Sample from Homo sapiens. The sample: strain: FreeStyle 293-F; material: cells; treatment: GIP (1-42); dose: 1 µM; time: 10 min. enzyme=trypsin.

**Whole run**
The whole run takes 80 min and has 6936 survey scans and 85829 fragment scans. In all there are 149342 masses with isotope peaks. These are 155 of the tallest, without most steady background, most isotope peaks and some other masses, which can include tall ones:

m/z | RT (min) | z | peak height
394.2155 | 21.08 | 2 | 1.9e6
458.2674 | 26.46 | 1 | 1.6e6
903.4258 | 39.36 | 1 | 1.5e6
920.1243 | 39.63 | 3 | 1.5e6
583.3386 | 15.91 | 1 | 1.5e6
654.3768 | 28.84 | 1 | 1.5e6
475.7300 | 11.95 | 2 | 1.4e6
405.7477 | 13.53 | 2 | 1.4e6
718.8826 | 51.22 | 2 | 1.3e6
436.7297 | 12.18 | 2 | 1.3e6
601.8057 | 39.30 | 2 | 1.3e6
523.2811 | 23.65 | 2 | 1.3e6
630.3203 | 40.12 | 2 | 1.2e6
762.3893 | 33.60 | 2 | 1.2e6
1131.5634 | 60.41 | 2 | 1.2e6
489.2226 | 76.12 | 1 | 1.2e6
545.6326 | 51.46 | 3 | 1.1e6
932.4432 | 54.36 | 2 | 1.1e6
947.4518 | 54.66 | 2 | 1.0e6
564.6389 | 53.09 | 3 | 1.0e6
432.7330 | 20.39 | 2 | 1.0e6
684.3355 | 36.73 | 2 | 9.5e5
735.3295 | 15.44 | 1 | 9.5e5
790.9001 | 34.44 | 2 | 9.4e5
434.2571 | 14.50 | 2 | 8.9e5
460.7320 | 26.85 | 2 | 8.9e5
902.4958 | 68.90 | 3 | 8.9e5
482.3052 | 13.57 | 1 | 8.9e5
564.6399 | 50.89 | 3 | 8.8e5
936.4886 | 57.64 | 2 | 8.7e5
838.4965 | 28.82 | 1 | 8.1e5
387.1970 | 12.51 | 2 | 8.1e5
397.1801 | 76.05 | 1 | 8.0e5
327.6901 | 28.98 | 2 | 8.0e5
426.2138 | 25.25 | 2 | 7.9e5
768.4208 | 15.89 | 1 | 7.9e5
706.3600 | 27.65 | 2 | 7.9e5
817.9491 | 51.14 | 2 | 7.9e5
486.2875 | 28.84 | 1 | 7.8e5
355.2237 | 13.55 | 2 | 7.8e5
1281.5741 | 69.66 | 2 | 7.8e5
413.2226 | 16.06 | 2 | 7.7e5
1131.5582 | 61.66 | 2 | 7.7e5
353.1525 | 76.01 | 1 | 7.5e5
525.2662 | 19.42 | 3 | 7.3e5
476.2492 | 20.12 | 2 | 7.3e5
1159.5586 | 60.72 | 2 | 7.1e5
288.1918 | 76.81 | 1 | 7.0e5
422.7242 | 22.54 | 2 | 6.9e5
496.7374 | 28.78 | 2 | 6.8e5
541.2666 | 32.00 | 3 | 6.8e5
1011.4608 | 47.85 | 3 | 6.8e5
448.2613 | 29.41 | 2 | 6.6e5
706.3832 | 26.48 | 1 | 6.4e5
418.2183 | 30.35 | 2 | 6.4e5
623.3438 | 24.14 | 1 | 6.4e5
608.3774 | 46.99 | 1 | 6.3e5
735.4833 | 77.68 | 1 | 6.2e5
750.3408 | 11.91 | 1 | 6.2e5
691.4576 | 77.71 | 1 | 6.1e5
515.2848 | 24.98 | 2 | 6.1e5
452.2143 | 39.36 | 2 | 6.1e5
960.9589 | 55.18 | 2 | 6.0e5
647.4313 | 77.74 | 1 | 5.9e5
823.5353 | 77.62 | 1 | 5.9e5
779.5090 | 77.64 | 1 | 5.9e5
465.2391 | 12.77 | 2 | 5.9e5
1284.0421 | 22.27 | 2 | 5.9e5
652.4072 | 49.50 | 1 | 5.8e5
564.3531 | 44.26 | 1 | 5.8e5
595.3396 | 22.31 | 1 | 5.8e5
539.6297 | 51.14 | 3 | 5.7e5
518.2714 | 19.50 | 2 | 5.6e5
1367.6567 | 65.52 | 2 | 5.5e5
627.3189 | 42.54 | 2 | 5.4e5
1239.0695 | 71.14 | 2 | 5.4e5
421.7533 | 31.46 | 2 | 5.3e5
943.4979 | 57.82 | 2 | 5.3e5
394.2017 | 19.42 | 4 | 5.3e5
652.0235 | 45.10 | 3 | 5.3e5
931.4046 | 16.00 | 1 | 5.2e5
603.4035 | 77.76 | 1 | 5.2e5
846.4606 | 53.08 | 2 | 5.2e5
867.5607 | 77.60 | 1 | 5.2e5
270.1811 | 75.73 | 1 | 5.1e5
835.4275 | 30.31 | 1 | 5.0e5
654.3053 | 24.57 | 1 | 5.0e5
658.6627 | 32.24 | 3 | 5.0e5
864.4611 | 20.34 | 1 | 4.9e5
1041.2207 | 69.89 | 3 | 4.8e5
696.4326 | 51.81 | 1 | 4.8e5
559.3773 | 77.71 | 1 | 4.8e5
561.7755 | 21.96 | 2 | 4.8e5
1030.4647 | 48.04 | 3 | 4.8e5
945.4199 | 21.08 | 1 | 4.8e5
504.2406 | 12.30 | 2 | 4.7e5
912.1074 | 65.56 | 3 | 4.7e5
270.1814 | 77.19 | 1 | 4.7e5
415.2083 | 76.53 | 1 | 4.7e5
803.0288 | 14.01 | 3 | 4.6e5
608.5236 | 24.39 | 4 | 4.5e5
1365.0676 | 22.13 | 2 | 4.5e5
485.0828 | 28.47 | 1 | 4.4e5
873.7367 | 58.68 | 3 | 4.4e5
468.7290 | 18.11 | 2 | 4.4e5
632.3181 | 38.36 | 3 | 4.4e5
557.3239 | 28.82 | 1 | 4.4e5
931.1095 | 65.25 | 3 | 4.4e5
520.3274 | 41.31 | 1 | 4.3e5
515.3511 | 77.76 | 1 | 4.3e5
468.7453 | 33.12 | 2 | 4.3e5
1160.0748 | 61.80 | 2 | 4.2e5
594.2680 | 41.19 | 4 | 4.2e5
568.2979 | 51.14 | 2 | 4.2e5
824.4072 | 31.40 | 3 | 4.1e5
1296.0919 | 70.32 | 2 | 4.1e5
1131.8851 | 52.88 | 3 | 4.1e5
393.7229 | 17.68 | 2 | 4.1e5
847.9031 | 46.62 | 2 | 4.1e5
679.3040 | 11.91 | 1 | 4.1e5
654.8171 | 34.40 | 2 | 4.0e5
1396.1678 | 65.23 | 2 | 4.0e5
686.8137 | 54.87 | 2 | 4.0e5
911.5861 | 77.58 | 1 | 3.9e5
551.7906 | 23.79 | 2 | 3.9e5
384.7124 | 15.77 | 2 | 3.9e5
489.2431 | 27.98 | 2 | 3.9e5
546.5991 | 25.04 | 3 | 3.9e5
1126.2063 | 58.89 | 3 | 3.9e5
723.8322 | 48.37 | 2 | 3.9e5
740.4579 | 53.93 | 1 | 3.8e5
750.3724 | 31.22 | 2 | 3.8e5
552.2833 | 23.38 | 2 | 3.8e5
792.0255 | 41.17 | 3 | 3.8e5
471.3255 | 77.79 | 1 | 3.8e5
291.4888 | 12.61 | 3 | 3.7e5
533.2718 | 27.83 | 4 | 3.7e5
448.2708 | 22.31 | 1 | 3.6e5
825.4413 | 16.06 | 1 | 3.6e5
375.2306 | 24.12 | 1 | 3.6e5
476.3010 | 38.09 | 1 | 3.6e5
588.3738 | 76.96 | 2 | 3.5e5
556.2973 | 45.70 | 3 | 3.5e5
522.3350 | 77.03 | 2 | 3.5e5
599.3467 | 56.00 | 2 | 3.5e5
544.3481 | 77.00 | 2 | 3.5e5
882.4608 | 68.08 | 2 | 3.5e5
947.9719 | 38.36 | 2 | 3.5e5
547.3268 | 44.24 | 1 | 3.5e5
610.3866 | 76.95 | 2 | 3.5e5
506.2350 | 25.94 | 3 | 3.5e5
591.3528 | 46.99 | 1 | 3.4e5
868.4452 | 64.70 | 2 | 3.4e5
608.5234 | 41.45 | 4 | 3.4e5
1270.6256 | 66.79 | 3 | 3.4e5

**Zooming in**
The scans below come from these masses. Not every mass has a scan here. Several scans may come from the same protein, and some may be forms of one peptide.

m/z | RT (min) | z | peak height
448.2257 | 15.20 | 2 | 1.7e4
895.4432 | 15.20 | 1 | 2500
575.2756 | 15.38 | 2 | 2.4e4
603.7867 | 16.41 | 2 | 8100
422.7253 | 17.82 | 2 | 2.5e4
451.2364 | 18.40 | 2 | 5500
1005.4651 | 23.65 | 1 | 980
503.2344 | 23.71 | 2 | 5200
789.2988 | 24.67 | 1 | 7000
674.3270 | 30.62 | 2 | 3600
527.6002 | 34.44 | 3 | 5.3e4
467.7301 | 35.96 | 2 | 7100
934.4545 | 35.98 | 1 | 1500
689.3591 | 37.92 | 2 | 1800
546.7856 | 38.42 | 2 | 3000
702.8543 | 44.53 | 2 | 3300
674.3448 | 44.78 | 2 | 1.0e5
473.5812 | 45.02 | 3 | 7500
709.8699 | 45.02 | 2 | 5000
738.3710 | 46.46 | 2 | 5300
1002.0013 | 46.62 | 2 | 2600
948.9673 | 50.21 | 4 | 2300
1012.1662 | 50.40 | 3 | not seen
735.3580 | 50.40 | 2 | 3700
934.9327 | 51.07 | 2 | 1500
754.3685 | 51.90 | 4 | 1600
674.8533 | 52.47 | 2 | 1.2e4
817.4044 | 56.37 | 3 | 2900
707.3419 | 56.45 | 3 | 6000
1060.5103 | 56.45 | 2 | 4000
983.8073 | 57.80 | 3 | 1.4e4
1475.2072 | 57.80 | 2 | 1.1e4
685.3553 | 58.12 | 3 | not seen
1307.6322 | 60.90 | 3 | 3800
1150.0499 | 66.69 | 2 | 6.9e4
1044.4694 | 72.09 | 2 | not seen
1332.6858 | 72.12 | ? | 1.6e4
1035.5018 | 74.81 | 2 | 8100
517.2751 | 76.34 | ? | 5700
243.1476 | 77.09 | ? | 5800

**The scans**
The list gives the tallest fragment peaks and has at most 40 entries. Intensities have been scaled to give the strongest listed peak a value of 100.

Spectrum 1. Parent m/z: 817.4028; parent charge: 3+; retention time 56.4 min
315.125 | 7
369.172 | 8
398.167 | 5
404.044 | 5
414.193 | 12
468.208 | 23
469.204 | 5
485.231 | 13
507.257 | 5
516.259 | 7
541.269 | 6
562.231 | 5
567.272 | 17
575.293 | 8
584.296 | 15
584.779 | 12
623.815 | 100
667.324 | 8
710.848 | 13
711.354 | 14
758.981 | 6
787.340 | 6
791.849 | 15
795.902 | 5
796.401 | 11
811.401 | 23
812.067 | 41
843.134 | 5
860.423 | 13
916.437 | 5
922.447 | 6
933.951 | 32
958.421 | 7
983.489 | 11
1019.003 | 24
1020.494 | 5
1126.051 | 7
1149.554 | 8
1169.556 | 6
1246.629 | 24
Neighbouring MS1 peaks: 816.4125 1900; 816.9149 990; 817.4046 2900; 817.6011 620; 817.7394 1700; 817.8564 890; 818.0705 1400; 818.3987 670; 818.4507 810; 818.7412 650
Peptide: QADVAVFEAVSSPPPADLC[Carbamidomethyl]HALR (90%)
Protein: Elongation factor 1-beta (EEF1B2, P24534)
Peaks accounted for: 1149.554 (y10) | 575.293 (y10 2+) | 1246.629 (y11) | 623.815 (y11 2+) | 667.324 (y12 2+) | 710.848 (y13 2+) | 795.902 (y15 2+) | 933.951 (y17 2+) | 983.489 (y18 2+) | 1019.003 (y19 2+) | 1126.051 (y21 2+) | 315.125 (b3) | 414.193 (b4) | 485.231 (b5) | 584.296 (b6) | 860.423 (b8) | 468.208 (b5-NH3) | 567.272 (b6-NH3) | 811.401 (precursor-H2O 3+) | 369.172 (SSPP internal) | 711.354 (y13 2+ isotope)

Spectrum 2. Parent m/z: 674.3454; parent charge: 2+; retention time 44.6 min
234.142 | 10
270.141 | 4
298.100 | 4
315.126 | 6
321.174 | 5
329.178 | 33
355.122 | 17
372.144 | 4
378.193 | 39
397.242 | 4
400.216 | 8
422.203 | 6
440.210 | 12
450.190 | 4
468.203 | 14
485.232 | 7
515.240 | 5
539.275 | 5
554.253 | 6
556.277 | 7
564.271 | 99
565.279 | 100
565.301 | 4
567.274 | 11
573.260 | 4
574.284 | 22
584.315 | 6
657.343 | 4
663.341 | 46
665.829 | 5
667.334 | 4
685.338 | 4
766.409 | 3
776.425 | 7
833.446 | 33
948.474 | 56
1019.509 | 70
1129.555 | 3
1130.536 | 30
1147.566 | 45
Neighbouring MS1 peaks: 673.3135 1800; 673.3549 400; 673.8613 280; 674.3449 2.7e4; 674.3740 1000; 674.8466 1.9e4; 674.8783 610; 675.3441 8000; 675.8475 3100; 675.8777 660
Peptide: SIQADGLVWGSSK (99%)
Protein: Elongation factor 1-beta (EEF1B2, P24534)
Peaks accounted for: 234.142 (y2) | 321.174 (y3) | 378.193 (y4) | 564.271 (y5) | 663.341 (y6) | 776.425 (y7) | 833.446 (y8) | 948.474 (y9) | 1019.509 (y10) | 1147.566 (y11) | 574.284 (y11 2+) | 329.178 (b3) | 400.216 (b4) | 515.240 (b5) | 685.338 (b7) | 1129.555 (y11-H2O) | 1130.536 (y11-NH3) | 565.279 (y11-H2O 2+) | 554.253 (b6-H2O) | 667.334 (b7-H2O) | 766.409 (b8-H2O) | 665.829 (precursor-NH3 2+) | 315.126 (QAD internal)

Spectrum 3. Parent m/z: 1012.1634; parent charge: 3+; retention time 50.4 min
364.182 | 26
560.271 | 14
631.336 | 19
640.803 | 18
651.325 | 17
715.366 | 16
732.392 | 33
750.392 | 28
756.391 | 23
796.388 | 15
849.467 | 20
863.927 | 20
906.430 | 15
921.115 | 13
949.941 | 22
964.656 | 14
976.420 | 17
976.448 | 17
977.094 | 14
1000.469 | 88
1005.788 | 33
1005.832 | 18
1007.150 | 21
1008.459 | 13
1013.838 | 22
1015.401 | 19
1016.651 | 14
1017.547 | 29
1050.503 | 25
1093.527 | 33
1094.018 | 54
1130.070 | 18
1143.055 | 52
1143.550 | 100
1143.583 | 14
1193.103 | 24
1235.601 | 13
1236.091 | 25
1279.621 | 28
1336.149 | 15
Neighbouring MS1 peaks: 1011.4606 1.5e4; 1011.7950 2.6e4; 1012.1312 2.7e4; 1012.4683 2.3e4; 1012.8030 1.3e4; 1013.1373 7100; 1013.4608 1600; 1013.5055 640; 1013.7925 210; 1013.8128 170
Peptide: LYSLSSVVSVTSSSQPVTC[Carbamidomethyl]NVAHPATNTK (90%)
Peaks accounted for: 631.336 (y6) | 906.430 (y17 2+) | 949.941 (y18 2+) | 1000.469 (y19 2+) | 1093.527 (y21 2+) | 1143.055 (y22 2+) | 1236.091 (y24 2+) | 1279.621 (y25 2+) | 1336.149 (y26 2+) | 364.182 (b3) | 651.325 (b6) | 750.392 (b7) | 849.467 (b8) | 732.392 (b7-H2O) | 1017.547 (b10-H2O) | 1143.550 (y22 2+ isotope)

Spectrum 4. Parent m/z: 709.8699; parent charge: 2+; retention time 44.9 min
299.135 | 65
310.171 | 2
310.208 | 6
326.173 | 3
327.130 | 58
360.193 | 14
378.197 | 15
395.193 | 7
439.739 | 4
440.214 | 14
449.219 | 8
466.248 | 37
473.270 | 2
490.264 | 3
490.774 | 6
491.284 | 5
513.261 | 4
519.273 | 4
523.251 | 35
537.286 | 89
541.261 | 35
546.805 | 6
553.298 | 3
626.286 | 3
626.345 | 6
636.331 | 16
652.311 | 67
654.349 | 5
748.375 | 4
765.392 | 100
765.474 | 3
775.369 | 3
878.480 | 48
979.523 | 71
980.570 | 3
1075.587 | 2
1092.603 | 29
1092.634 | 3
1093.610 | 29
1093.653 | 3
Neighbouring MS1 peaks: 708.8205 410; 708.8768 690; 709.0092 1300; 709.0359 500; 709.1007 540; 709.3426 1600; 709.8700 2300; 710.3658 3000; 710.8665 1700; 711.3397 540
Peptide: YYITIIDAPGHR (99%)
Protein: Elongation factor 1-alpha 2 (EEF1A2, Q05639)
Peaks accounted for: 466.248 (y4) | 537.286 (y5) | 652.311 (y6) | 765.392 (y7) | 878.480 (y8) | 439.739 (y8 2+) | 979.523 (y9) | 490.264 (y9 2+) | 1092.603 (y10) | 546.805 (y10 2+) | 327.130 (b2) | 440.214 (b3) | 541.261 (b4) | 654.349 (b5) | 449.219 (y4-NH3) | 748.375 (y7-NH3) | 1075.587 (y10-NH3) | 523.251 (b4-H2O) | 636.331 (b5-H2O) | 299.135 (a2) | 626.345 (a5) | 378.197 (YIT internal) | 491.284 (YITI internal) | 1093.610 (y10 isotope)

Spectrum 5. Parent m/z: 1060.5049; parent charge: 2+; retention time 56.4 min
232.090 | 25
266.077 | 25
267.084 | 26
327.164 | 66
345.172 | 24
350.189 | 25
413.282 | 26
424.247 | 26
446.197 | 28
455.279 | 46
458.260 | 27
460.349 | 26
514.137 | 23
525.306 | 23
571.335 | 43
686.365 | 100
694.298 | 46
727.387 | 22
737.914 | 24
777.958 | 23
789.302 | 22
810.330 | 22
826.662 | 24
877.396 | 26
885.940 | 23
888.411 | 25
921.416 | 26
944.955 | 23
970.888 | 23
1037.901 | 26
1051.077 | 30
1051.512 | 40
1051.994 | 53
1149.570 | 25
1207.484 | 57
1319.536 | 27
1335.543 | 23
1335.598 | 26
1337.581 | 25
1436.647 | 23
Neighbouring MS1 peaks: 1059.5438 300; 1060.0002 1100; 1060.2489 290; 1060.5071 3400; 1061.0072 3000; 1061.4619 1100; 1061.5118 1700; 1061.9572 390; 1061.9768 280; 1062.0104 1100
Peptide: [Carbamidomethyl]-SSILLDVKPWDDETDMAK (40%)
Protein: Elongation factor 1-beta (EEF1B2, P24534), if the peptide is right
Peaks accounted for: 694.298 (y6) | 1207.484 (y10) | 1335.598 (y11) | 888.411 (y15 2+) | 944.955 (y16 2+) | 232.090 (b2) | 345.172 (b3) | 458.260 (b4) | 571.335 (b5) | 686.365 (b6) | 446.197 (y4-H2O) | 327.164 (b3-H2O) | 877.396 (b15-H2O 2+) | 1051.512 (precursor-H2O 2+) | 1051.994 (precursor-NH3 2+) | 455.279 (ILLD internal)

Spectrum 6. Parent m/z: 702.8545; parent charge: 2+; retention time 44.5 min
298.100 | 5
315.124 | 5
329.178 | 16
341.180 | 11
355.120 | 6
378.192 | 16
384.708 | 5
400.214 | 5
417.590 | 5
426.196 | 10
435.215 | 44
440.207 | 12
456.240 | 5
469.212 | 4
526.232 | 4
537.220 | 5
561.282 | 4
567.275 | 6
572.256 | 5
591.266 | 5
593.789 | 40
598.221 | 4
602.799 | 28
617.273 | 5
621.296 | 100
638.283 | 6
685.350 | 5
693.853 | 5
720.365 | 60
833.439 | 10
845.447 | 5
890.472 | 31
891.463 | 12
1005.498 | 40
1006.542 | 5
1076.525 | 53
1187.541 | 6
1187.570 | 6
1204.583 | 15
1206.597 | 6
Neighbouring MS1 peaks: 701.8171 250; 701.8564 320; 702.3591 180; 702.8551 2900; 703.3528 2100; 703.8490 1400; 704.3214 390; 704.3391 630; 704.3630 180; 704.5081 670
Peptide: none found

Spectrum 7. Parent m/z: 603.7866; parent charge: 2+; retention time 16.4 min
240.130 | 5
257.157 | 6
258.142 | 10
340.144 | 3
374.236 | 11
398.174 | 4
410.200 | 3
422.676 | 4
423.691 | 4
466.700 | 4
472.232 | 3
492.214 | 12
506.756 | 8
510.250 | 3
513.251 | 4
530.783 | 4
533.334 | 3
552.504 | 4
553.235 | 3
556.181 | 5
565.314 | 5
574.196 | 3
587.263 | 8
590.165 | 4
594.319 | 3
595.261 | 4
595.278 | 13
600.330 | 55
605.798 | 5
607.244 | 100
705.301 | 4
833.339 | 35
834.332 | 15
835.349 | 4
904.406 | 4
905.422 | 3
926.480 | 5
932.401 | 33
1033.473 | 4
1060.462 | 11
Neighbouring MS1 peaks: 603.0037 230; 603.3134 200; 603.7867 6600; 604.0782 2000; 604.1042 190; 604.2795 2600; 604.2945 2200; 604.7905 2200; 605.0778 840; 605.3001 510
Peptide: [Carbamidomethyl]-RYDDPEVQK (50%); RYD[Carbamidomethyl]DPEVQK (10%)
The peaks do not settle the modification site.
Protein: Stress-70 protein, mitochondrial (HSPA9, P38646), if the peptide is right
Peaks accounted for (best match): 374.236 (y3) | 600.330 (y5) | 492.214 (b3) | 607.244 (b4) | 833.339 (b6) | 932.401 (b7) | 466.700 (b7 2+) | 1060.462 (b8) | 257.157 (y2-H2O) | 258.142 (y2-NH3) | 904.406 (a7) | 595.278 (precursor-NH3 2+)

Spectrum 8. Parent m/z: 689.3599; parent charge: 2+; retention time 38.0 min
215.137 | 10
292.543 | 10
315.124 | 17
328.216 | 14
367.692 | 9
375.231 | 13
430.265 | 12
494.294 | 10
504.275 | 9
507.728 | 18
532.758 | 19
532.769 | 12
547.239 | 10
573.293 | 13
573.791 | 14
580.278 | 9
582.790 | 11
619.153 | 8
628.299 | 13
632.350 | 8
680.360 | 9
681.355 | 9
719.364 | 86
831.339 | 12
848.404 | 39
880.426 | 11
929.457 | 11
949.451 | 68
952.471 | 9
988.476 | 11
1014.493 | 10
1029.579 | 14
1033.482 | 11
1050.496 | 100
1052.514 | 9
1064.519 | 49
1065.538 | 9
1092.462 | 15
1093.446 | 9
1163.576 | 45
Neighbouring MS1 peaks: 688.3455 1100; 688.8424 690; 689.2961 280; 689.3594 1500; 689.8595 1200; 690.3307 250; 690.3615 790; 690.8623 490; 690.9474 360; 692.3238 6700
Peptide: TLLTTESQELSR (99%)
Protein: Condensin-2 complex subunit D3 (NCAPD3, P42695)
Peaks accounted for: 375.231 (y3) | 504.275 (y4) | 719.364 (y6) | 848.404 (y7) | 949.451 (y8) | 1050.496 (y9) | 1163.576 (y10) | 215.137 (b2) | 328.216 (b3) | 1033.482 (y9-NH3) | 573.293 (y10-H2O 2+) | 680.360 (precursor-H2O 2+) | 573.791 (y10-H2O 2+ isotope)

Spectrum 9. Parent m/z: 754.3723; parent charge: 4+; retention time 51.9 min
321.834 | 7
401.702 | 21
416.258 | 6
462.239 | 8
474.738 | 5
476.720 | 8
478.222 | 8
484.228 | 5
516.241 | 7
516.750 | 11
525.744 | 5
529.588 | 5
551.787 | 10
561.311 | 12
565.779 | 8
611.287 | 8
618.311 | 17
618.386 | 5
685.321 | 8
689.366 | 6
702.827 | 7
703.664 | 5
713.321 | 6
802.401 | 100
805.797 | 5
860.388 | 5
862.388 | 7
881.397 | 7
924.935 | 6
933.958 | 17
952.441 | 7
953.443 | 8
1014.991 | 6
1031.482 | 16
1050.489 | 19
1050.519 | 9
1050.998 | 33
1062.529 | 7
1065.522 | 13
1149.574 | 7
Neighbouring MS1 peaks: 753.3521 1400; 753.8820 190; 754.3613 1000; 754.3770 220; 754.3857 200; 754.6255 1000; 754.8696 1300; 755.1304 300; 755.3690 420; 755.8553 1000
Peptide: [Carbamidomethyl]-GPHLVQSDGTVPFWAHAGNAIPSSDQIR (25%); GPH[Carbamidomethyl]LVQSDGTVPFWAHAGNAIPSSDQIR (10%)
The peaks do not settle the modification site.
Protein: Protein ERGIC-53 (LMAN1, P49257), if the peptide is right
Peaks accounted for (best match): 416.258 (y3) | 618.311 (y5) | 802.401 (y7) | 401.702 (y7 2+) | 933.958 (y17 2+) | 1062.529 (y20 2+) | 462.239 (b4) | 561.311 (b5) | 689.366 (b6) | 1014.991 (b19 2+) | 1050.519 (b20 2+) | 1031.482 (b10-H2O) | 516.241 (b10-H2O 2+) | 565.779 (b11-H2O 2+)

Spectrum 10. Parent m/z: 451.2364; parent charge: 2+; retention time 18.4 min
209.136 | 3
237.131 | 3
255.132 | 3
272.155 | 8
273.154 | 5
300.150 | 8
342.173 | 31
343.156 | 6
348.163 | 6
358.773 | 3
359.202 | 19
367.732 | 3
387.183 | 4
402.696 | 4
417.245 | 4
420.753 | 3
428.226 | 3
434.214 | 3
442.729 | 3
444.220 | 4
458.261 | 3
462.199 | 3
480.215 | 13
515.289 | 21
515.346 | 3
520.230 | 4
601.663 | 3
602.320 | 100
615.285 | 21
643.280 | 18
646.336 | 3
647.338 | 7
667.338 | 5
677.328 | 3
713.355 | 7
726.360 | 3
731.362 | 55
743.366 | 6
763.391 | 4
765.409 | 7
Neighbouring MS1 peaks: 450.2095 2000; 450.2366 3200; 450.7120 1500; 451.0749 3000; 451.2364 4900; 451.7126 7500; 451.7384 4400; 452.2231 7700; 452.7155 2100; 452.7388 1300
Peptide: [Carbamidomethyl]-IESKDPR (70%)
Protein: Ribitol-5-phosphate transferase FKTN (FKTN, O75072), if the peptide is right
Peaks accounted for: 602.320 (y5) | 731.362 (y6) | 300.150 (b2) | 387.183 (b3) | 515.289 (b4) | 713.355 (y6-H2O) | 272.155 (a2) | 442.729 (precursor-NH3 2+)

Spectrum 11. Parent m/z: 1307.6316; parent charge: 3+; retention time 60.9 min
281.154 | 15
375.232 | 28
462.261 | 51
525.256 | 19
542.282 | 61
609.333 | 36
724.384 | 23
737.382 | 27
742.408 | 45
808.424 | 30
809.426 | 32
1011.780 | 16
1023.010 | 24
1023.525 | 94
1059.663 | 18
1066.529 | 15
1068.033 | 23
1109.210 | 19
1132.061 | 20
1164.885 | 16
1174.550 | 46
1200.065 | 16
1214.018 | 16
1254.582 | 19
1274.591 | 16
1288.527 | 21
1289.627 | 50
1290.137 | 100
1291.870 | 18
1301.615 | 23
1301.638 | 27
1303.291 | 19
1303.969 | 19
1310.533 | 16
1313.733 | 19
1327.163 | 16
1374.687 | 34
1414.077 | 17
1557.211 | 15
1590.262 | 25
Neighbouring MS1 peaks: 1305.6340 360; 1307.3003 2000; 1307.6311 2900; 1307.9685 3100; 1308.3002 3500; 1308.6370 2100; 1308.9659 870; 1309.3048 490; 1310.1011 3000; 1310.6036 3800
Peptide: QSVNISLSGC[Carbamidomethyl]QPAPEGYSPTLQWQQQQVAQFSTVR as its M+1 isotope (85%)
Protein: Gem-associated protein 2 (GEMIN2, O14893)
Peaks accounted for: 375.232 (y3) | 462.261 (y4) | 609.333 (y5) | 737.382 (y6) | 808.424 (y7) | 1023.010 (y17 2+) | 1066.529 (y18 2+) | 1289.627 (y22 2+) | 542.282 (b5) | 742.408 (b7) | 1174.550 (b11) | 525.256 (b5-NH3) | 724.384 (b7-H2O) | 1254.582 (b12-NH3) | 1301.638 (precursor-NH3 3+) | 809.426 (y7 isotope) | 1290.137 (y22 2+ isotope)

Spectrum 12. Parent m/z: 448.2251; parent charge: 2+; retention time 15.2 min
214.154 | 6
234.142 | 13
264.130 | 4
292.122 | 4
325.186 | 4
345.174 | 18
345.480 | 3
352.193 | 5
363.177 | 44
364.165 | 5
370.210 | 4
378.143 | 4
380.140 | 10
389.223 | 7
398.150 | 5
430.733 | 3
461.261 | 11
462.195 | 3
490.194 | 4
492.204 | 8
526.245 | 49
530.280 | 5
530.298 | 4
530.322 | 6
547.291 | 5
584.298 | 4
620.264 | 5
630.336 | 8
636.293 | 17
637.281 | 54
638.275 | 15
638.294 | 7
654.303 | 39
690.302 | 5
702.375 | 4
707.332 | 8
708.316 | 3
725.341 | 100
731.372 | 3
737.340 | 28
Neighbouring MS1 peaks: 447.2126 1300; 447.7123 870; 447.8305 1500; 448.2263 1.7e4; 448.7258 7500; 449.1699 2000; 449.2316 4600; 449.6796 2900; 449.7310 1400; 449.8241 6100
Peptide: [Carbamidomethyl]-LAQYESK (85%)
Protein: Elongation factor 1-beta (EEF1B2, P24534)
Peaks accounted for: 234.142 (y2) | 526.245 (y4) | 654.303 (y5) | 725.341 (y6) | 363.177 (y6 2+) | 370.210 (b3) | 345.174 (y3-H2O) | 636.293 (y5-H2O) | 637.281 (y5-NH3) | 707.332 (y6-H2O) | 708.316 (y6-NH3) | 352.193 (b3-H2O) | 214.154 (a2) | 380.140 (YES internal) | 492.204 (AQYE internal)

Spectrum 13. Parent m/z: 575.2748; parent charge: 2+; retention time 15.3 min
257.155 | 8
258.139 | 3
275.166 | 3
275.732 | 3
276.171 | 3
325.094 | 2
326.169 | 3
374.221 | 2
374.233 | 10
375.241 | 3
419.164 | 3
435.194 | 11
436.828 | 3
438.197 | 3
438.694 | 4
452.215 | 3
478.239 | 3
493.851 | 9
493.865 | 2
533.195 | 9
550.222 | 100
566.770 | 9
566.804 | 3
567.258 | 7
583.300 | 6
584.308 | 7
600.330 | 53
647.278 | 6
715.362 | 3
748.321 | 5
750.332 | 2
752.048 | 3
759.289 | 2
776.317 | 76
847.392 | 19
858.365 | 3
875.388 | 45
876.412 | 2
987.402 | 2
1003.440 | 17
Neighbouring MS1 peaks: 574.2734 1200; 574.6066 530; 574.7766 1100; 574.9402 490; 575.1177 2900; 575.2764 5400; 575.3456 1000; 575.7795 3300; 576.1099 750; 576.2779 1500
Peptide: RYDDPEVQK (99%)
Protein: Stress-70 protein, mitochondrial (HSPA9, P38646)
Peaks accounted for: 275.166 (y2) | 374.233 (y3) | 600.330 (y5) | 715.362 (y6) | 435.194 (b3) | 550.222 (b4) | 647.278 (b5) | 776.317 (b6) | 875.388 (b7) | 438.197 (b7 2+) | 1003.440 (b8) | 258.139 (y2-NH3) | 583.300 (y5-NH3) | 533.195 (b4-NH3) | 759.289 (b6-NH3) | 858.365 (b7-NH3) | 748.321 (a6) | 847.392 (a7) | 566.770 (precursor-NH3 2+) | 326.169 (PEV internal)

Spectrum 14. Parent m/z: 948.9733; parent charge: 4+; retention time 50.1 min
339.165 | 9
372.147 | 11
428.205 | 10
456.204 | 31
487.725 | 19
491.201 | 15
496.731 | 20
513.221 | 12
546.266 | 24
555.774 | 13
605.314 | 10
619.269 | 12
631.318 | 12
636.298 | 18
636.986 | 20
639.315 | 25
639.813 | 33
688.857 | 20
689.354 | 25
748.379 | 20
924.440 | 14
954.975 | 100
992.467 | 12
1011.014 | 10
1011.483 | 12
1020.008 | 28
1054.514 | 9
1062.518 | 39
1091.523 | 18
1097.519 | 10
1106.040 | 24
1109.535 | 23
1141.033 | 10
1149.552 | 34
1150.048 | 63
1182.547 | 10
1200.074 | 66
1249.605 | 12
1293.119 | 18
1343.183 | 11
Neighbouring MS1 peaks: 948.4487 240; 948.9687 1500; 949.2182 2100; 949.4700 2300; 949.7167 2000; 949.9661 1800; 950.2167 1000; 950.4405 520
Peptide: QSSGLYSLSSVVSVTSSSQPVTC[Carbamidomethyl]NVAH[Carbamidomethyl]PATNTKVDK (25%); QSSGLYSLSSVVSVTSSSQPVTC[Carbamidomethyl]NVAHPATNTKVD[Carbamidomethyl]K (5%)
The peaks do not settle the modification site.
Peaks accounted for (best match): 954.975 (y17 2+) | 636.986 (y17 3+) | 1062.518 (y19 2+) | 1106.040 (y20 2+) | 1149.552 (y21 2+) | 1200.074 (y22 2+) | 1249.605 (y23 2+) | 1293.119 (y24 2+) | 636.298 (b6) | 1109.535 (b11) | 1097.519 (y20-NH3 2+) | 1141.033 (y21-NH3 2+) | 456.204 (b5-NH3) | 619.269 (b6-NH3) | 992.467 (b10-H2O) | 1091.523 (b11-H2O) | 1150.048 (y21 2+ isotope)

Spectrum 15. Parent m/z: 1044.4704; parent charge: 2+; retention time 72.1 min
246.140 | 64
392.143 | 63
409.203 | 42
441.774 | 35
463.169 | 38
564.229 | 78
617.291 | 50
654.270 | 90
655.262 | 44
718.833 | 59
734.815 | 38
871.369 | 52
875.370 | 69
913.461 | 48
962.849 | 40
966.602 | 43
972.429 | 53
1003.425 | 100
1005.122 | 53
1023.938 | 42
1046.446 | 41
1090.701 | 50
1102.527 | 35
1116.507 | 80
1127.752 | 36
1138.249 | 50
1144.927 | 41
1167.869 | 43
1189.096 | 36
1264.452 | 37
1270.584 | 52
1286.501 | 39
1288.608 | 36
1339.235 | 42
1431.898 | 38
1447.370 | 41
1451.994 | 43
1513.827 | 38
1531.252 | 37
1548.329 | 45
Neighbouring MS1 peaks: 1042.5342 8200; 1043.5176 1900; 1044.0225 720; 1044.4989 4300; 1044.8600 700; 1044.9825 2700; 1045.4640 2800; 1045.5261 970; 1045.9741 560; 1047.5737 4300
Peptide: VGTDMLEEQITAFEDYVQ (90%)
Protein: Elongation factor 1-beta (EEF1B2, P24534)
Peaks accounted for: 246.140 (y2) | 409.203 (y3) | 871.369 (y7) | 972.429 (y8) | 617.291 (b6) | 875.370 (b8) | 1003.425 (b9) | 1116.507 (b10) | 1288.608 (b12) | 1270.584 (b12-H2O) | 392.143 (FED internal)

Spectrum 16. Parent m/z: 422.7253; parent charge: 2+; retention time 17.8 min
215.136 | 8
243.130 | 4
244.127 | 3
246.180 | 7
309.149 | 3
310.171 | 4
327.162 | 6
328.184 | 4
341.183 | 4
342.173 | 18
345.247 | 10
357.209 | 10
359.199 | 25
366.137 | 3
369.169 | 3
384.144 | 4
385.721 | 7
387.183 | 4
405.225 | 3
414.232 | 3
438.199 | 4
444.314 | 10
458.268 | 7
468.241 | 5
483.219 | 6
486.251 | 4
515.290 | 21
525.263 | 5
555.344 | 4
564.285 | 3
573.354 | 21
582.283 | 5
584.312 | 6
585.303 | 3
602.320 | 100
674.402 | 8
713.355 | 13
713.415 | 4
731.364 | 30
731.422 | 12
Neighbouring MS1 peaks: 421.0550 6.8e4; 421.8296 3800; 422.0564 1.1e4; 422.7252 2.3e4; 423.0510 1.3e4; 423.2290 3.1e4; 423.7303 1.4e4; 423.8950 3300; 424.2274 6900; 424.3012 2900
Peptide: IESKDPR (98%)
Protein: Ribitol-5-phosphate transferase FKTN (FKTN, O75072)
Peaks accounted for: 515.290 (y4) | 602.320 (y5) | 731.364 (y6) | 243.130 (b2) | 584.312 (y5-H2O) | 713.355 (y6-H2O) | 327.162 (b6-NH3 2+) | 215.136 (a2) | 244.127 (KD internal)

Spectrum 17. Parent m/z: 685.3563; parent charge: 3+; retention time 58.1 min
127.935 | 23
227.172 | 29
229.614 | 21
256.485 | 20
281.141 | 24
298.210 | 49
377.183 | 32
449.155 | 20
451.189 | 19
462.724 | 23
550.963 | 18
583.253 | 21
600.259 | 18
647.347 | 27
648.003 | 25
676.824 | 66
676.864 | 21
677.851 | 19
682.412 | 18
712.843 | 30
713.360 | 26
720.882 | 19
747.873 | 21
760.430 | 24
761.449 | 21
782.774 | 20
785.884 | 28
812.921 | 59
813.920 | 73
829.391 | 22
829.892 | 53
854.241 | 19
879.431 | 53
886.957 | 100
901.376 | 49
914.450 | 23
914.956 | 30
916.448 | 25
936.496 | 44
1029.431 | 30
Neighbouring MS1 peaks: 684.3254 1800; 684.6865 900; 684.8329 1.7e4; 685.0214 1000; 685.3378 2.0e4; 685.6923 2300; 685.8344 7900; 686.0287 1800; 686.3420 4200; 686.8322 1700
Peptide: ILAVSFAPLIQPC[Carbamidomethyl]HSESGK (90%)
Protein: Protein-L-isoaspartate O-methyltransferase domain-containing protein 2 (PCMTD2, Q9NV79)
Peaks accounted for: 901.376 (y8) | 451.189 (y8 2+) | 1029.431 (y9) | 676.824 (y12 2+) | 785.884 (y14 2+) | 829.391 (y15 2+) | 914.450 (y17 2+) | 227.172 (b2) | 298.210 (b3) | 914.956 (y17 2+ isotope)

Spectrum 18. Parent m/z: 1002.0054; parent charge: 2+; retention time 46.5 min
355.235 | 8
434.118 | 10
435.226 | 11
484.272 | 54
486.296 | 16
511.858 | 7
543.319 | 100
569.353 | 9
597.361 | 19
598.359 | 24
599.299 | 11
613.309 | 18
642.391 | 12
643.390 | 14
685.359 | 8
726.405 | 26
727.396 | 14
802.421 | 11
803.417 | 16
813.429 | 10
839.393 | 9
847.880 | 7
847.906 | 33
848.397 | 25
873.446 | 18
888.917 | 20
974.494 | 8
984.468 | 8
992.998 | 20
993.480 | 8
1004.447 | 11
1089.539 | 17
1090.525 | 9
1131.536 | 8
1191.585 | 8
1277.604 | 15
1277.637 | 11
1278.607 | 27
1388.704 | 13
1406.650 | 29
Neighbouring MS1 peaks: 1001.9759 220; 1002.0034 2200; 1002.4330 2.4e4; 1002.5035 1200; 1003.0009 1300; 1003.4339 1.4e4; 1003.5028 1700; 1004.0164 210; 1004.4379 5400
Peptide: ILQEIESTDTAC[Carbamidomethyl]VGPTLR (99%)
Protein: Exocyst complex component 6 (EXOC6, Q8TAG9)
Peaks accounted for: 486.296 (y4) | 543.319 (y5) | 642.391 (y6) | 802.421 (y7) | 873.446 (y8) | 974.494 (y9) | 1089.539 (y10) | 1277.604 (y12) | 1406.650 (y13) | 888.917 (y16 2+) | 355.235 (b3) | 484.272 (b4) | 597.361 (b5) | 726.405 (b6) | 813.429 (b7) | 992.998 (precursor-H2O 2+) | 993.480 (precursor-NH3 2+)

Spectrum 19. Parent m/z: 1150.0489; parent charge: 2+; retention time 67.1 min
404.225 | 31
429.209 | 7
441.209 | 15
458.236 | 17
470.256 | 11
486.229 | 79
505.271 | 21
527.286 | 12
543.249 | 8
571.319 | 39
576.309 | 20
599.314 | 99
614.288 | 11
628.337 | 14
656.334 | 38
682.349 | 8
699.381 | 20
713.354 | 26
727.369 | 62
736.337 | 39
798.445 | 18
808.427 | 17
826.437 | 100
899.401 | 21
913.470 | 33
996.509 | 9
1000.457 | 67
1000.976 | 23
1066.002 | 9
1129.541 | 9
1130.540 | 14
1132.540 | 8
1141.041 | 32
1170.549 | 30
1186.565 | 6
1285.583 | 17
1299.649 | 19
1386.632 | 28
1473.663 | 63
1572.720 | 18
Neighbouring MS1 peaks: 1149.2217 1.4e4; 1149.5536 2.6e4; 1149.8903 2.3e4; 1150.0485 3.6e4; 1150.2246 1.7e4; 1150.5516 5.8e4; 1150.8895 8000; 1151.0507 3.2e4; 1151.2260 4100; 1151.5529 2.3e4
Peptide: HKSNITFNNNDTVSFLEYR (85%); HKSNITFNNNDTSVFLEYR (5%)
The peaks leave doubt about the order of one residue pair.
Protein: Scavenger receptor class B member 1 (SCARB1, Q8WTV0)
Peaks accounted for (best match): 727.369 (y5) | 913.470 (y7) | 1129.541 (y9) | 736.337 (y12 2+) | 1170.549 (b10) | 1285.583 (b11) | 1386.632 (b12) | 1572.720 (b14) | 996.509 (y8-H2O) | 1141.041 (precursor-H2O 2+)

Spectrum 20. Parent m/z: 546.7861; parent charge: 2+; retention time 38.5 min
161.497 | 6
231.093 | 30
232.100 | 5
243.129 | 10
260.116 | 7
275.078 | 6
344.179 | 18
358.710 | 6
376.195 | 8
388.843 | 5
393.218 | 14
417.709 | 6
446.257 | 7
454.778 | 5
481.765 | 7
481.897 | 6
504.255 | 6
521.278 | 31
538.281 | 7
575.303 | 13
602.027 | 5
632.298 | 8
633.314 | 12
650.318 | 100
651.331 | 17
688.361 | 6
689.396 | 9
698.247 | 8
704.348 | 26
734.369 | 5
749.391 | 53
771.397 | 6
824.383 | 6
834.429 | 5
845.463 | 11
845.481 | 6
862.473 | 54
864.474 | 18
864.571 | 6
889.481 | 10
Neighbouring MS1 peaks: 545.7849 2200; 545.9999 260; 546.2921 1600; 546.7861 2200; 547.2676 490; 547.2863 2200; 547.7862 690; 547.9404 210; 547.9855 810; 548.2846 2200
Peptide: TELVEQAFR (99%)
Protein: Protein-L-isoaspartate O-methyltransferase domain-containing protein 2 (PCMTD2, Q9NV79)
Peaks accounted for: 393.218 (y3) | 521.278 (y4) | 650.318 (y5) | 749.391 (y6) | 862.473 (y7) | 231.093 (b2) | 344.179 (b3) | 771.397 (b7) | 376.195 (y3-NH3) | 504.255 (y4-NH3) | 632.298 (y5-H2O)

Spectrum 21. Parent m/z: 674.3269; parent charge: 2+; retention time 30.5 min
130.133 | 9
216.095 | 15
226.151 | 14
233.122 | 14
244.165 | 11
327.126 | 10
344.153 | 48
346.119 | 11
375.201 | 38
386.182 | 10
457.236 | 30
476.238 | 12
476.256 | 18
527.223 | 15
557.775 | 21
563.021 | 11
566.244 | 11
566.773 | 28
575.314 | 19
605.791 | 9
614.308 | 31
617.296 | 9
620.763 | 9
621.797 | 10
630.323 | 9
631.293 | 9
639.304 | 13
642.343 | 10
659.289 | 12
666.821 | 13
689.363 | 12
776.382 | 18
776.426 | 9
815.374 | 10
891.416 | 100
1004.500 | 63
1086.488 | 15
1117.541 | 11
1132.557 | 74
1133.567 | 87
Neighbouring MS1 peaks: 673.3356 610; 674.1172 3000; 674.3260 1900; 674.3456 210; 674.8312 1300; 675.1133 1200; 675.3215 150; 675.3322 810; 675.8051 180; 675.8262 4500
Peptide: SQQLDSNVTMPK (99%)
Protein: Gem-associated protein 2 (GEMIN2, O14893)
Peaks accounted for: 244.165 (y2) | 375.201 (y3) | 476.256 (y4) | 575.314 (y5) | 689.363 (y6) | 776.382 (y7) | 891.416 (y8) | 1004.500 (y9) | 1132.557 (y10) | 566.773 (y10 2+) | 216.095 (b2) | 344.153 (b3) | 457.236 (b4) | 659.289 (b6) | 226.151 (y2-H2O) | 557.775 (y10-H2O 2+) | 621.797 (y11-H2O 2+) | 327.126 (b3-NH3) | 1086.488 (b10-H2O) | 1133.567 (y10 isotope)

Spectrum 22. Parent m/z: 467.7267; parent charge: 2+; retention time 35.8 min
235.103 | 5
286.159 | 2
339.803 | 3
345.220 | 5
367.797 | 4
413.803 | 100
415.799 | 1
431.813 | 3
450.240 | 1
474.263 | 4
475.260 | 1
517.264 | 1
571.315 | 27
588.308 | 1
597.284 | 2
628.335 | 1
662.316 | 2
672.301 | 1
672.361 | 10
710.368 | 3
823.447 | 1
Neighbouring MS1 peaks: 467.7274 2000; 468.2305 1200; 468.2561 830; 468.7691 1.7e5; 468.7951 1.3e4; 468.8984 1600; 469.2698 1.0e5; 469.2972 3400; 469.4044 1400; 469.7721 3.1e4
Peptide: DFTPELGR (90%)
Protein: Gem-associated protein 2 (GEMIN2, O14893)
Peaks accounted for: 345.220 (y3) | 474.263 (y4) | 571.315 (y5) | 286.159 (y5 2+) | 672.361 (y6) | 235.103 (a2)

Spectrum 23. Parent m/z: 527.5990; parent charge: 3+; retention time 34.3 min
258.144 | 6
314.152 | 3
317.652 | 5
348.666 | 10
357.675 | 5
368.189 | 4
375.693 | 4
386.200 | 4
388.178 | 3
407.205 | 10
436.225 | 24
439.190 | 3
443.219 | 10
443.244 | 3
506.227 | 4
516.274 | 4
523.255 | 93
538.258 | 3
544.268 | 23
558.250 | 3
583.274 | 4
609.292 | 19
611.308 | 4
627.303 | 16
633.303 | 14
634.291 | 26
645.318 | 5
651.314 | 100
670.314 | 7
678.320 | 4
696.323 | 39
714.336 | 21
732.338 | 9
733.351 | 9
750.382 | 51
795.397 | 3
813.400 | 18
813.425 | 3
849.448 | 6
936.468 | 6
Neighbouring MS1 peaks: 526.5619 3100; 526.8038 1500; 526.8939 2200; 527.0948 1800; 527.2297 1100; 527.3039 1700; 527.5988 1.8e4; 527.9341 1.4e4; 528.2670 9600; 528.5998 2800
Peptide: [Carbamidomethyl]-VTQGTTSVVQSFNR (70%)
Peaks accounted for: 436.225 (y3) | 523.255 (y4) | 651.314 (y5) | 750.382 (y6) | 375.693 (y6 2+) | 849.448 (y7) | 936.468 (y8) | 258.144 (b2) | 386.200 (b3) | 443.219 (b4) | 544.268 (b5) | 645.318 (b6) | 732.338 (b7) | 506.227 (y4-NH3) | 633.303 (y5-H2O) | 634.291 (y5-NH3) | 317.652 (y5-NH3 2+) | 733.351 (y6-NH3) | 368.189 (b3-H2O) | 627.303 (b6-H2O) | 714.336 (b7-H2O) | 813.400 (b8-H2O) | 516.274 (a5) | 388.178 (TQGT internal)

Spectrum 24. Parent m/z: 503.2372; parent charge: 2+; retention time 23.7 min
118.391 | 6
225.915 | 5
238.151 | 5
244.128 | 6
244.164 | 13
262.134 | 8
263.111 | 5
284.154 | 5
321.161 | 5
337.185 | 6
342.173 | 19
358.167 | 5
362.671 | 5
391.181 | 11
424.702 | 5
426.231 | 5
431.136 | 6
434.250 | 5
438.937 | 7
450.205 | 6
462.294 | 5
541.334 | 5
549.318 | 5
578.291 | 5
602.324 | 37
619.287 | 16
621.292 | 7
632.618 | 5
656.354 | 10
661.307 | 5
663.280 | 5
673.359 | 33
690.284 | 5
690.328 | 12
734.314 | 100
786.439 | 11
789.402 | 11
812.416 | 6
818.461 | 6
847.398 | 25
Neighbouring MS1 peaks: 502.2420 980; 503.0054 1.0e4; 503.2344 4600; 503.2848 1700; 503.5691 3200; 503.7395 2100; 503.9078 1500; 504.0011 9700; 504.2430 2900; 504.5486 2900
Peptide: [Carbamidomethyl]-TIDDLEDK (85%)
Protein: Isoform 2 of Tropomyosin alpha-3 chain (TPM3, P06753-2)
Peaks accounted for: 391.181 (y3) | 619.287 (y5) | 734.314 (y6) | 847.398 (y7) | 244.128 (y2-H2O) | 244.164 (a2)

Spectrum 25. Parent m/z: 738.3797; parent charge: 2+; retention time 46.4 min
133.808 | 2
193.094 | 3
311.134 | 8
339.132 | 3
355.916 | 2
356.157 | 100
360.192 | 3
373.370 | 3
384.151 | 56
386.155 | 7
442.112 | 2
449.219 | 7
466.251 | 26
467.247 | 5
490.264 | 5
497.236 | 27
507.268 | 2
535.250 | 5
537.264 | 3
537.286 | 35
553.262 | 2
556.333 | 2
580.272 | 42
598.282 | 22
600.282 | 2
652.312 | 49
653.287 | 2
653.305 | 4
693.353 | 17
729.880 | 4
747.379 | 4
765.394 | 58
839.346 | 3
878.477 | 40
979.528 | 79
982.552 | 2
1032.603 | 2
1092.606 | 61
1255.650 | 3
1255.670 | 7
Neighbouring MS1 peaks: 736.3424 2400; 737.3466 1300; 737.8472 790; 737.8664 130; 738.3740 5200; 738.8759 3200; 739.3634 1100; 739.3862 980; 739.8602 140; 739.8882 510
Relative to scan 4, this peptide measures about 57.02 Da heavier. The peaks in common include that scan's y4, y5, y6, y7, y8, y9, y9 2+ and y10. Shifted by that mass: scan 4's b2 to 384.151, b3 to 497.236, b4 to 598.282.
Peptide: [Carbamidomethyl]-YYITIIDAPGHR (90%)
Protein: Elongation factor 1-alpha 2 (EEF1A2, Q05639)
Peaks accounted for: 466.251 (y4) | 537.286 (y5) | 652.312 (y6) | 765.394 (y7) | 878.477 (y8) | 979.528 (y9) | 490.264 (y9 2+) | 1092.606 (y10) | 1255.670 (y11) | 384.151 (b2) | 497.236 (b3) | 598.282 (b4) | 449.219 (y4-NH3) | 747.379 (y7-H2O) | 580.272 (b4-H2O) | 693.353 (b5-H2O) | 193.094 (a1) | 356.157 (a2)

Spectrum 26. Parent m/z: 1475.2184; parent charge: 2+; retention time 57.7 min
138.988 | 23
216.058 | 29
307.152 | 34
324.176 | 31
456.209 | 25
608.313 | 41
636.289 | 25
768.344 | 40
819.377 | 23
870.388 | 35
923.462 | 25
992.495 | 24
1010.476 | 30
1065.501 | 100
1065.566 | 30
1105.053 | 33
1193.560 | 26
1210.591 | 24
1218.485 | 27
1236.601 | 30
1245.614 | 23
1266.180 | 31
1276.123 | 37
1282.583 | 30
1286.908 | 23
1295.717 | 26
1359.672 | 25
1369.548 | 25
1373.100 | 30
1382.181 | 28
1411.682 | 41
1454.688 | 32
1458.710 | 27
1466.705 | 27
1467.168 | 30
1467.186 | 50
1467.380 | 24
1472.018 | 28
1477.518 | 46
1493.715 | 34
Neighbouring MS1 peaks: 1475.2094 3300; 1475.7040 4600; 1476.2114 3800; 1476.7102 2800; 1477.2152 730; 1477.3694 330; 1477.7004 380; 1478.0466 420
Peptide: QSSGLYSLSSVVSVTSSSQPVTC[Carbamidomethyl]NVAHPA (85%)
Peaks accounted for: 608.313 (y6) | 768.344 (y7) | 1065.501 (y10) | 1193.560 (y11) | 1454.688 (y14) | 636.289 (b6) | 923.462 (b9) | 1010.476 (b10) | 1382.181 (b27 2+) | 1105.053 (y22-H2O 2+) | 456.209 (b5-NH3) | 819.377 (b8-NH3) | 1466.705 (precursor-NH3 2+)

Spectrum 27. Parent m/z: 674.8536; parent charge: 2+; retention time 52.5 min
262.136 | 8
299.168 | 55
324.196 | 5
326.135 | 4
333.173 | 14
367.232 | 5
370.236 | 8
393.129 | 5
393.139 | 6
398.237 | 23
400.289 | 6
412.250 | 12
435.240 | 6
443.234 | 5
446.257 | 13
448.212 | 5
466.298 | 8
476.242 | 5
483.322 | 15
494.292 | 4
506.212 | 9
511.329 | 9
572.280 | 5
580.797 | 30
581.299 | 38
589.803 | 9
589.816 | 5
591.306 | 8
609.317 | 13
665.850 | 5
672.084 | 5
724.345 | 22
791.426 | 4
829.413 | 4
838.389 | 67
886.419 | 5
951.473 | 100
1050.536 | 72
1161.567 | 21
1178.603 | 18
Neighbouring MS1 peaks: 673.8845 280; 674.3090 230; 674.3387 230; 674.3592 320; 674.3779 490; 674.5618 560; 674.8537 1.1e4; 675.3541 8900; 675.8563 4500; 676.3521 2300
Peptide: GLQVLNDYLADK (99%)
Protein: Elongation factor 1-beta (EEF1B2, P24534)
Peaks accounted for: 262.136 (y2) | 333.173 (y3) | 446.257 (y4) | 609.317 (y5) | 724.345 (y6) | 838.389 (y7) | 951.473 (y8) | 476.242 (y8 2+) | 1050.536 (y9) | 1178.603 (y10) | 589.803 (y10 2+) | 299.168 (b3) | 398.237 (b4) | 511.329 (b5) | 591.306 (y5-H2O) | 1161.567 (y10-NH3) | 580.797 (y10-H2O 2+) | 581.299 (y10-NH3 2+) | 494.292 (b5-NH3) | 886.419 (b8-NH3) | 483.322 (a5) | 665.850 (precursor-H2O 2+) | 393.139 (NDY internal)

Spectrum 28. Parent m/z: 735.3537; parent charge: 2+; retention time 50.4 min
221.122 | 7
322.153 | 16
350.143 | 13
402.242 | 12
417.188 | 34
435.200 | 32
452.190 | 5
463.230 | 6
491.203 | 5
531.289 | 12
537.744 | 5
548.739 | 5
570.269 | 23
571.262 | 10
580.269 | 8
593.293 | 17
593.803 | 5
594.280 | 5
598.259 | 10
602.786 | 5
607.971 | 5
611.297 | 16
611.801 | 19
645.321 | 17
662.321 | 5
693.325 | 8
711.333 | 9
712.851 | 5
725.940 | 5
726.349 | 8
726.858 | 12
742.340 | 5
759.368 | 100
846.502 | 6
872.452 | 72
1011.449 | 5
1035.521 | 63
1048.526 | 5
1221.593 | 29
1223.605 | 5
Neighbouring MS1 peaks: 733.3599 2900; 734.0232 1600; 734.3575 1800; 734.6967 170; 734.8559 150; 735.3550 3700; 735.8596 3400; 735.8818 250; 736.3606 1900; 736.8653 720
Peptide: FTWYINNEQVR (99%)
Peaks accounted for: 402.242 (y3) | 531.289 (y4) | 645.321 (y5) | 759.368 (y6) | 872.452 (y7) | 1035.521 (y8) | 1221.593 (y9) | 611.297 (y9 2+) | 435.200 (b3) | 598.259 (b4) | 711.333 (b5) | 742.340 (y6-NH3) | 602.786 (y9-NH3 2+) | 417.188 (b3-H2O) | 693.325 (b5-H2O) | 221.122 (a2) | 570.269 (a4) | 726.349 (precursor-H2O 2+) | 463.230 (WYI internal) | 611.801 (y9 2+ isotope)

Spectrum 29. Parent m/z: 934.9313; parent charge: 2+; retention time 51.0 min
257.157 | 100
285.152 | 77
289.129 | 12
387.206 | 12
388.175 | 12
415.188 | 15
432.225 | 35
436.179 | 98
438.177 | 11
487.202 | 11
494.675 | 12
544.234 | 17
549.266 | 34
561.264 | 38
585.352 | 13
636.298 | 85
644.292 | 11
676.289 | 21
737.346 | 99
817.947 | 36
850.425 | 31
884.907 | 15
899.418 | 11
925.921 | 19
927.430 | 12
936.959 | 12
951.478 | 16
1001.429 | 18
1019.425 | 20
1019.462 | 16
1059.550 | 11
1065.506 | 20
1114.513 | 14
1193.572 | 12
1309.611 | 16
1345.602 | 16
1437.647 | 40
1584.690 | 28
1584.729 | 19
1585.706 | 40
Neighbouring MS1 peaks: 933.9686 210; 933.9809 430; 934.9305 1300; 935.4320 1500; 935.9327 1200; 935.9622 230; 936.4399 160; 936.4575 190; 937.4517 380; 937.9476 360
Peptide: [Carbamidomethyl]-NLFEDQNTLTSIC[Carbamidomethyl]EK (70%)
Protein: Exportin-2 (CSE1L, P55060), if the peptide is right
Peaks accounted for: 436.179 (y3) | 549.266 (y4) | 636.298 (y5) | 737.346 (y6) | 850.425 (y7) | 951.478 (y8) | 1065.506 (y9) | 1193.572 (y10) | 1437.647 (y12) | 1584.729 (y13) | 285.152 (b2) | 432.225 (b3) | 561.264 (b4) | 676.289 (b5) | 1019.425 (b8) | 415.188 (b3-NH3) | 544.234 (b4-NH3) | 1001.429 (b8-H2O) | 1114.513 (b9-H2O) | 257.157 (a2) | 925.921 (precursor-H2O 2+)

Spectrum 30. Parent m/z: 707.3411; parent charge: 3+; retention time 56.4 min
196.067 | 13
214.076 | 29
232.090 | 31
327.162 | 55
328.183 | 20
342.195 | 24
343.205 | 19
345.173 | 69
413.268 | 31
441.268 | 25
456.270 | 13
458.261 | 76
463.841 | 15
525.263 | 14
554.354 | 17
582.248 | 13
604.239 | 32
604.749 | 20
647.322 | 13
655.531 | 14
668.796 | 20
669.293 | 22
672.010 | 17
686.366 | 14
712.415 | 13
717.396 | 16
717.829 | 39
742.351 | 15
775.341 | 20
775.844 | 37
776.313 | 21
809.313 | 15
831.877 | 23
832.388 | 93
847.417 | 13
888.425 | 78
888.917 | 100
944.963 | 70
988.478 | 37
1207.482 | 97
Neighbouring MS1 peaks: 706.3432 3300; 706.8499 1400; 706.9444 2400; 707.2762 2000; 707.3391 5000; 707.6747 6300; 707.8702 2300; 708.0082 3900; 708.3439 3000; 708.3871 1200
Peptide: [Carbamidomethyl]-SSILLDVKPWDDETDMAK (40%)
Protein: Elongation factor 1-beta (EEF1B2, P24534), if the peptide is right
Peaks accounted for: 809.313 (y7) | 1207.482 (y10) | 604.239 (y10 2+) | 717.829 (y12 2+) | 775.341 (y13 2+) | 831.877 (y14 2+) | 888.425 (y15 2+) | 944.963 (y16 2+) | 988.478 (y17 2+) | 232.090 (b2) | 345.173 (b3) | 458.261 (b4) | 686.366 (b6) | 214.076 (b2-H2O) | 327.162 (b3-H2O) | 328.183 (LDV internal) | 441.268 (LLDV internal) | 775.844 (y13 2+ isotope)

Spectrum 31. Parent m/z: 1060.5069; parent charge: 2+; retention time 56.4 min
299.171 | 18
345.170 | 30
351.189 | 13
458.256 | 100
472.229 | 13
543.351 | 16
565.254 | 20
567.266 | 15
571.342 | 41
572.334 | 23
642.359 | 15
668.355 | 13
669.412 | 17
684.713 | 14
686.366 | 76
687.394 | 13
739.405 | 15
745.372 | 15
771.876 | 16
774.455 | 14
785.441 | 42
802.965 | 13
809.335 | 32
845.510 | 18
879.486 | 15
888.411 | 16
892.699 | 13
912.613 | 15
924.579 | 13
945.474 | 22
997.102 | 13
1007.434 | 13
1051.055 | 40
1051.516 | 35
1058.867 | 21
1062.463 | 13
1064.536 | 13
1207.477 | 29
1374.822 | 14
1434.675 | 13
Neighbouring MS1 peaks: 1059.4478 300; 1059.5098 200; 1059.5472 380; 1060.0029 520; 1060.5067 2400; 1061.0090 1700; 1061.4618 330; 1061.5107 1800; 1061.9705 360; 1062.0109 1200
Peptide: [Carbamidomethyl]-SSILLDVKPWDDETDMAK (40%)
Protein: Elongation factor 1-beta (EEF1B2, P24534), if the peptide is right
Peaks accounted for: 565.254 (y5) | 809.335 (y7) | 1207.477 (y10) | 1434.675 (y12) | 888.411 (y15 2+) | 345.170 (b3) | 458.256 (b4) | 571.342 (b5) | 686.366 (b6) | 785.441 (b7) | 668.355 (b6-H2O) | 1051.516 (precursor-H2O 2+)

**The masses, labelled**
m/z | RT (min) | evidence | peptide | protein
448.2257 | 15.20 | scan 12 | [Carbamidomethyl]-LAQYESK | EEF1B2
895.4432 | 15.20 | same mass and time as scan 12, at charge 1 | [Carbamidomethyl]-LAQYESK | EEF1B2
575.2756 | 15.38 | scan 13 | RYDDPEVQK | HSPA9
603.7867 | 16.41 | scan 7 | [Carbamidomethyl]-RYDDPEVQK (uncertain) | HSPA9, if the peptide is right
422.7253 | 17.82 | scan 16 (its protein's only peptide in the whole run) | IESKDPR | FKTN (rests on one peptide)
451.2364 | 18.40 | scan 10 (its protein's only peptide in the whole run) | [Carbamidomethyl]-IESKDPR (uncertain) | FKTN, if the peptide is right (rests on one peptide)
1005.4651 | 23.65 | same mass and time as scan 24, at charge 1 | [Carbamidomethyl]-TIDDLEDK | TPM3
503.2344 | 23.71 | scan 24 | [Carbamidomethyl]-TIDDLEDK | TPM3
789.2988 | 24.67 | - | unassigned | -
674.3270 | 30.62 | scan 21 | SQQLDSNVTMPK | GEMIN2
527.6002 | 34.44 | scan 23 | [Carbamidomethyl]-VTQGTTSVVQSFNR (uncertain) | -
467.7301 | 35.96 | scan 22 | DFTPELGR | GEMIN2
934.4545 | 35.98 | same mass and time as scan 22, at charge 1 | DFTPELGR | GEMIN2
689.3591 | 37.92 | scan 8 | TLLTTESQELSR | NCAPD3
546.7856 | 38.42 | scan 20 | TELVEQAFR | PCMTD2
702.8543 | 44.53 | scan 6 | unassigned | -
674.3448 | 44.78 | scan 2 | SIQADGLVWGSSK | EEF1B2
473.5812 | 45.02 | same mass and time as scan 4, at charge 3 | YYITIIDAPGHR | EEF1A2
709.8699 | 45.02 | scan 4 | YYITIIDAPGHR | EEF1A2
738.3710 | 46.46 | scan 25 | [Carbamidomethyl]-YYITIIDAPGHR | EEF1A2
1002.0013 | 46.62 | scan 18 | ILQEIESTDTAC[Carbamidomethyl]VGPTLR | EXOC6
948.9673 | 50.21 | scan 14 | QSSGLYSLSSVVSVTSSSQPVTC[Carbamidomethyl]NVAH[Carbamidomethyl]PATNTKVDK (only a guess) | -
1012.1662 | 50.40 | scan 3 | LYSLSSVVSVTSSSQPVTC[Carbamidomethyl]NVAHPATNTK | -
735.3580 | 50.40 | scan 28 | FTWYINNEQVR | -
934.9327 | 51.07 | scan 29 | [Carbamidomethyl]-NLFEDQNTLTSIC[Carbamidomethyl]EK (uncertain) | CSE1L, if the peptide is right
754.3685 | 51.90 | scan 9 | [Carbamidomethyl]-GPHLVQSDGTVPFWAHAGNAIPSSDQIR (only a guess) | LMAN1, if the peptide is right
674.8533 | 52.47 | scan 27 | GLQVLNDYLADK | EEF1B2
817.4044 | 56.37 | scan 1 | QADVAVFEAVSSPPPADLC[Carbamidomethyl]HALR | EEF1B2
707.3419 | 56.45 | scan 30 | [Carbamidomethyl]-SSILLDVKPWDDETDMAK (only a guess) | EEF1B2, if the peptide is right
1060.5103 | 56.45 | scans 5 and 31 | [Carbamidomethyl]-SSILLDVKPWDDETDMAK (only a guess) | EEF1B2, if the peptide is right
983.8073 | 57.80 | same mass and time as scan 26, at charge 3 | QSSGLYSLSSVVSVTSSSQPVTC[Carbamidomethyl]NVAHPA | -
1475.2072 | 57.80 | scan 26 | QSSGLYSLSSVVSVTSSSQPVTC[Carbamidomethyl]NVAHPA | -
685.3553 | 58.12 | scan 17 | ILAVSFAPLIQPC[Carbamidomethyl]HSESGK | PCMTD2
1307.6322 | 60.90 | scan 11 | QSVNISLSGC[Carbamidomethyl]QPAPEGYSPTLQWQQQQVAQFSTVR as its M+1 isotope | GEMIN2
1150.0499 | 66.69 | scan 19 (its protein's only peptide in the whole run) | HKSNITFNNNDTVSFLEYR | SCARB1 (rests on one peptide)
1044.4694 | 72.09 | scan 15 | VGTDMLEEQITAFEDYVQ | EEF1B2
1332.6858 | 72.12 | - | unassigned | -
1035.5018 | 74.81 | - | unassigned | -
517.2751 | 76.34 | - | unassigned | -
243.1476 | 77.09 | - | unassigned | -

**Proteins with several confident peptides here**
- Scans 1, 2, 12, 15 and 27: 5 peptides of Elongation factor 1-beta (EEF1B2, P24534). These scans cover residues 11-22, 32-54, 123-129, 164-176 and 198-215 of its 225 residues. Scans 5, 30 and 31 may belong here too.
- Scans 11, 21 and 22: 3 peptides of Gem-associated protein 2 (GEMIN2, O14893). These scans cover residues 80-114, 126-137 and 206-213 of its 280 residues.
- Scans 17 and 20: 2 peptides of Protein-L-isoaspartate O-methyltransferase domain-containing protein 2 (PCMTD2, Q9NV79). These scans cover residues 26-34 and 211-229 of its 361 residues.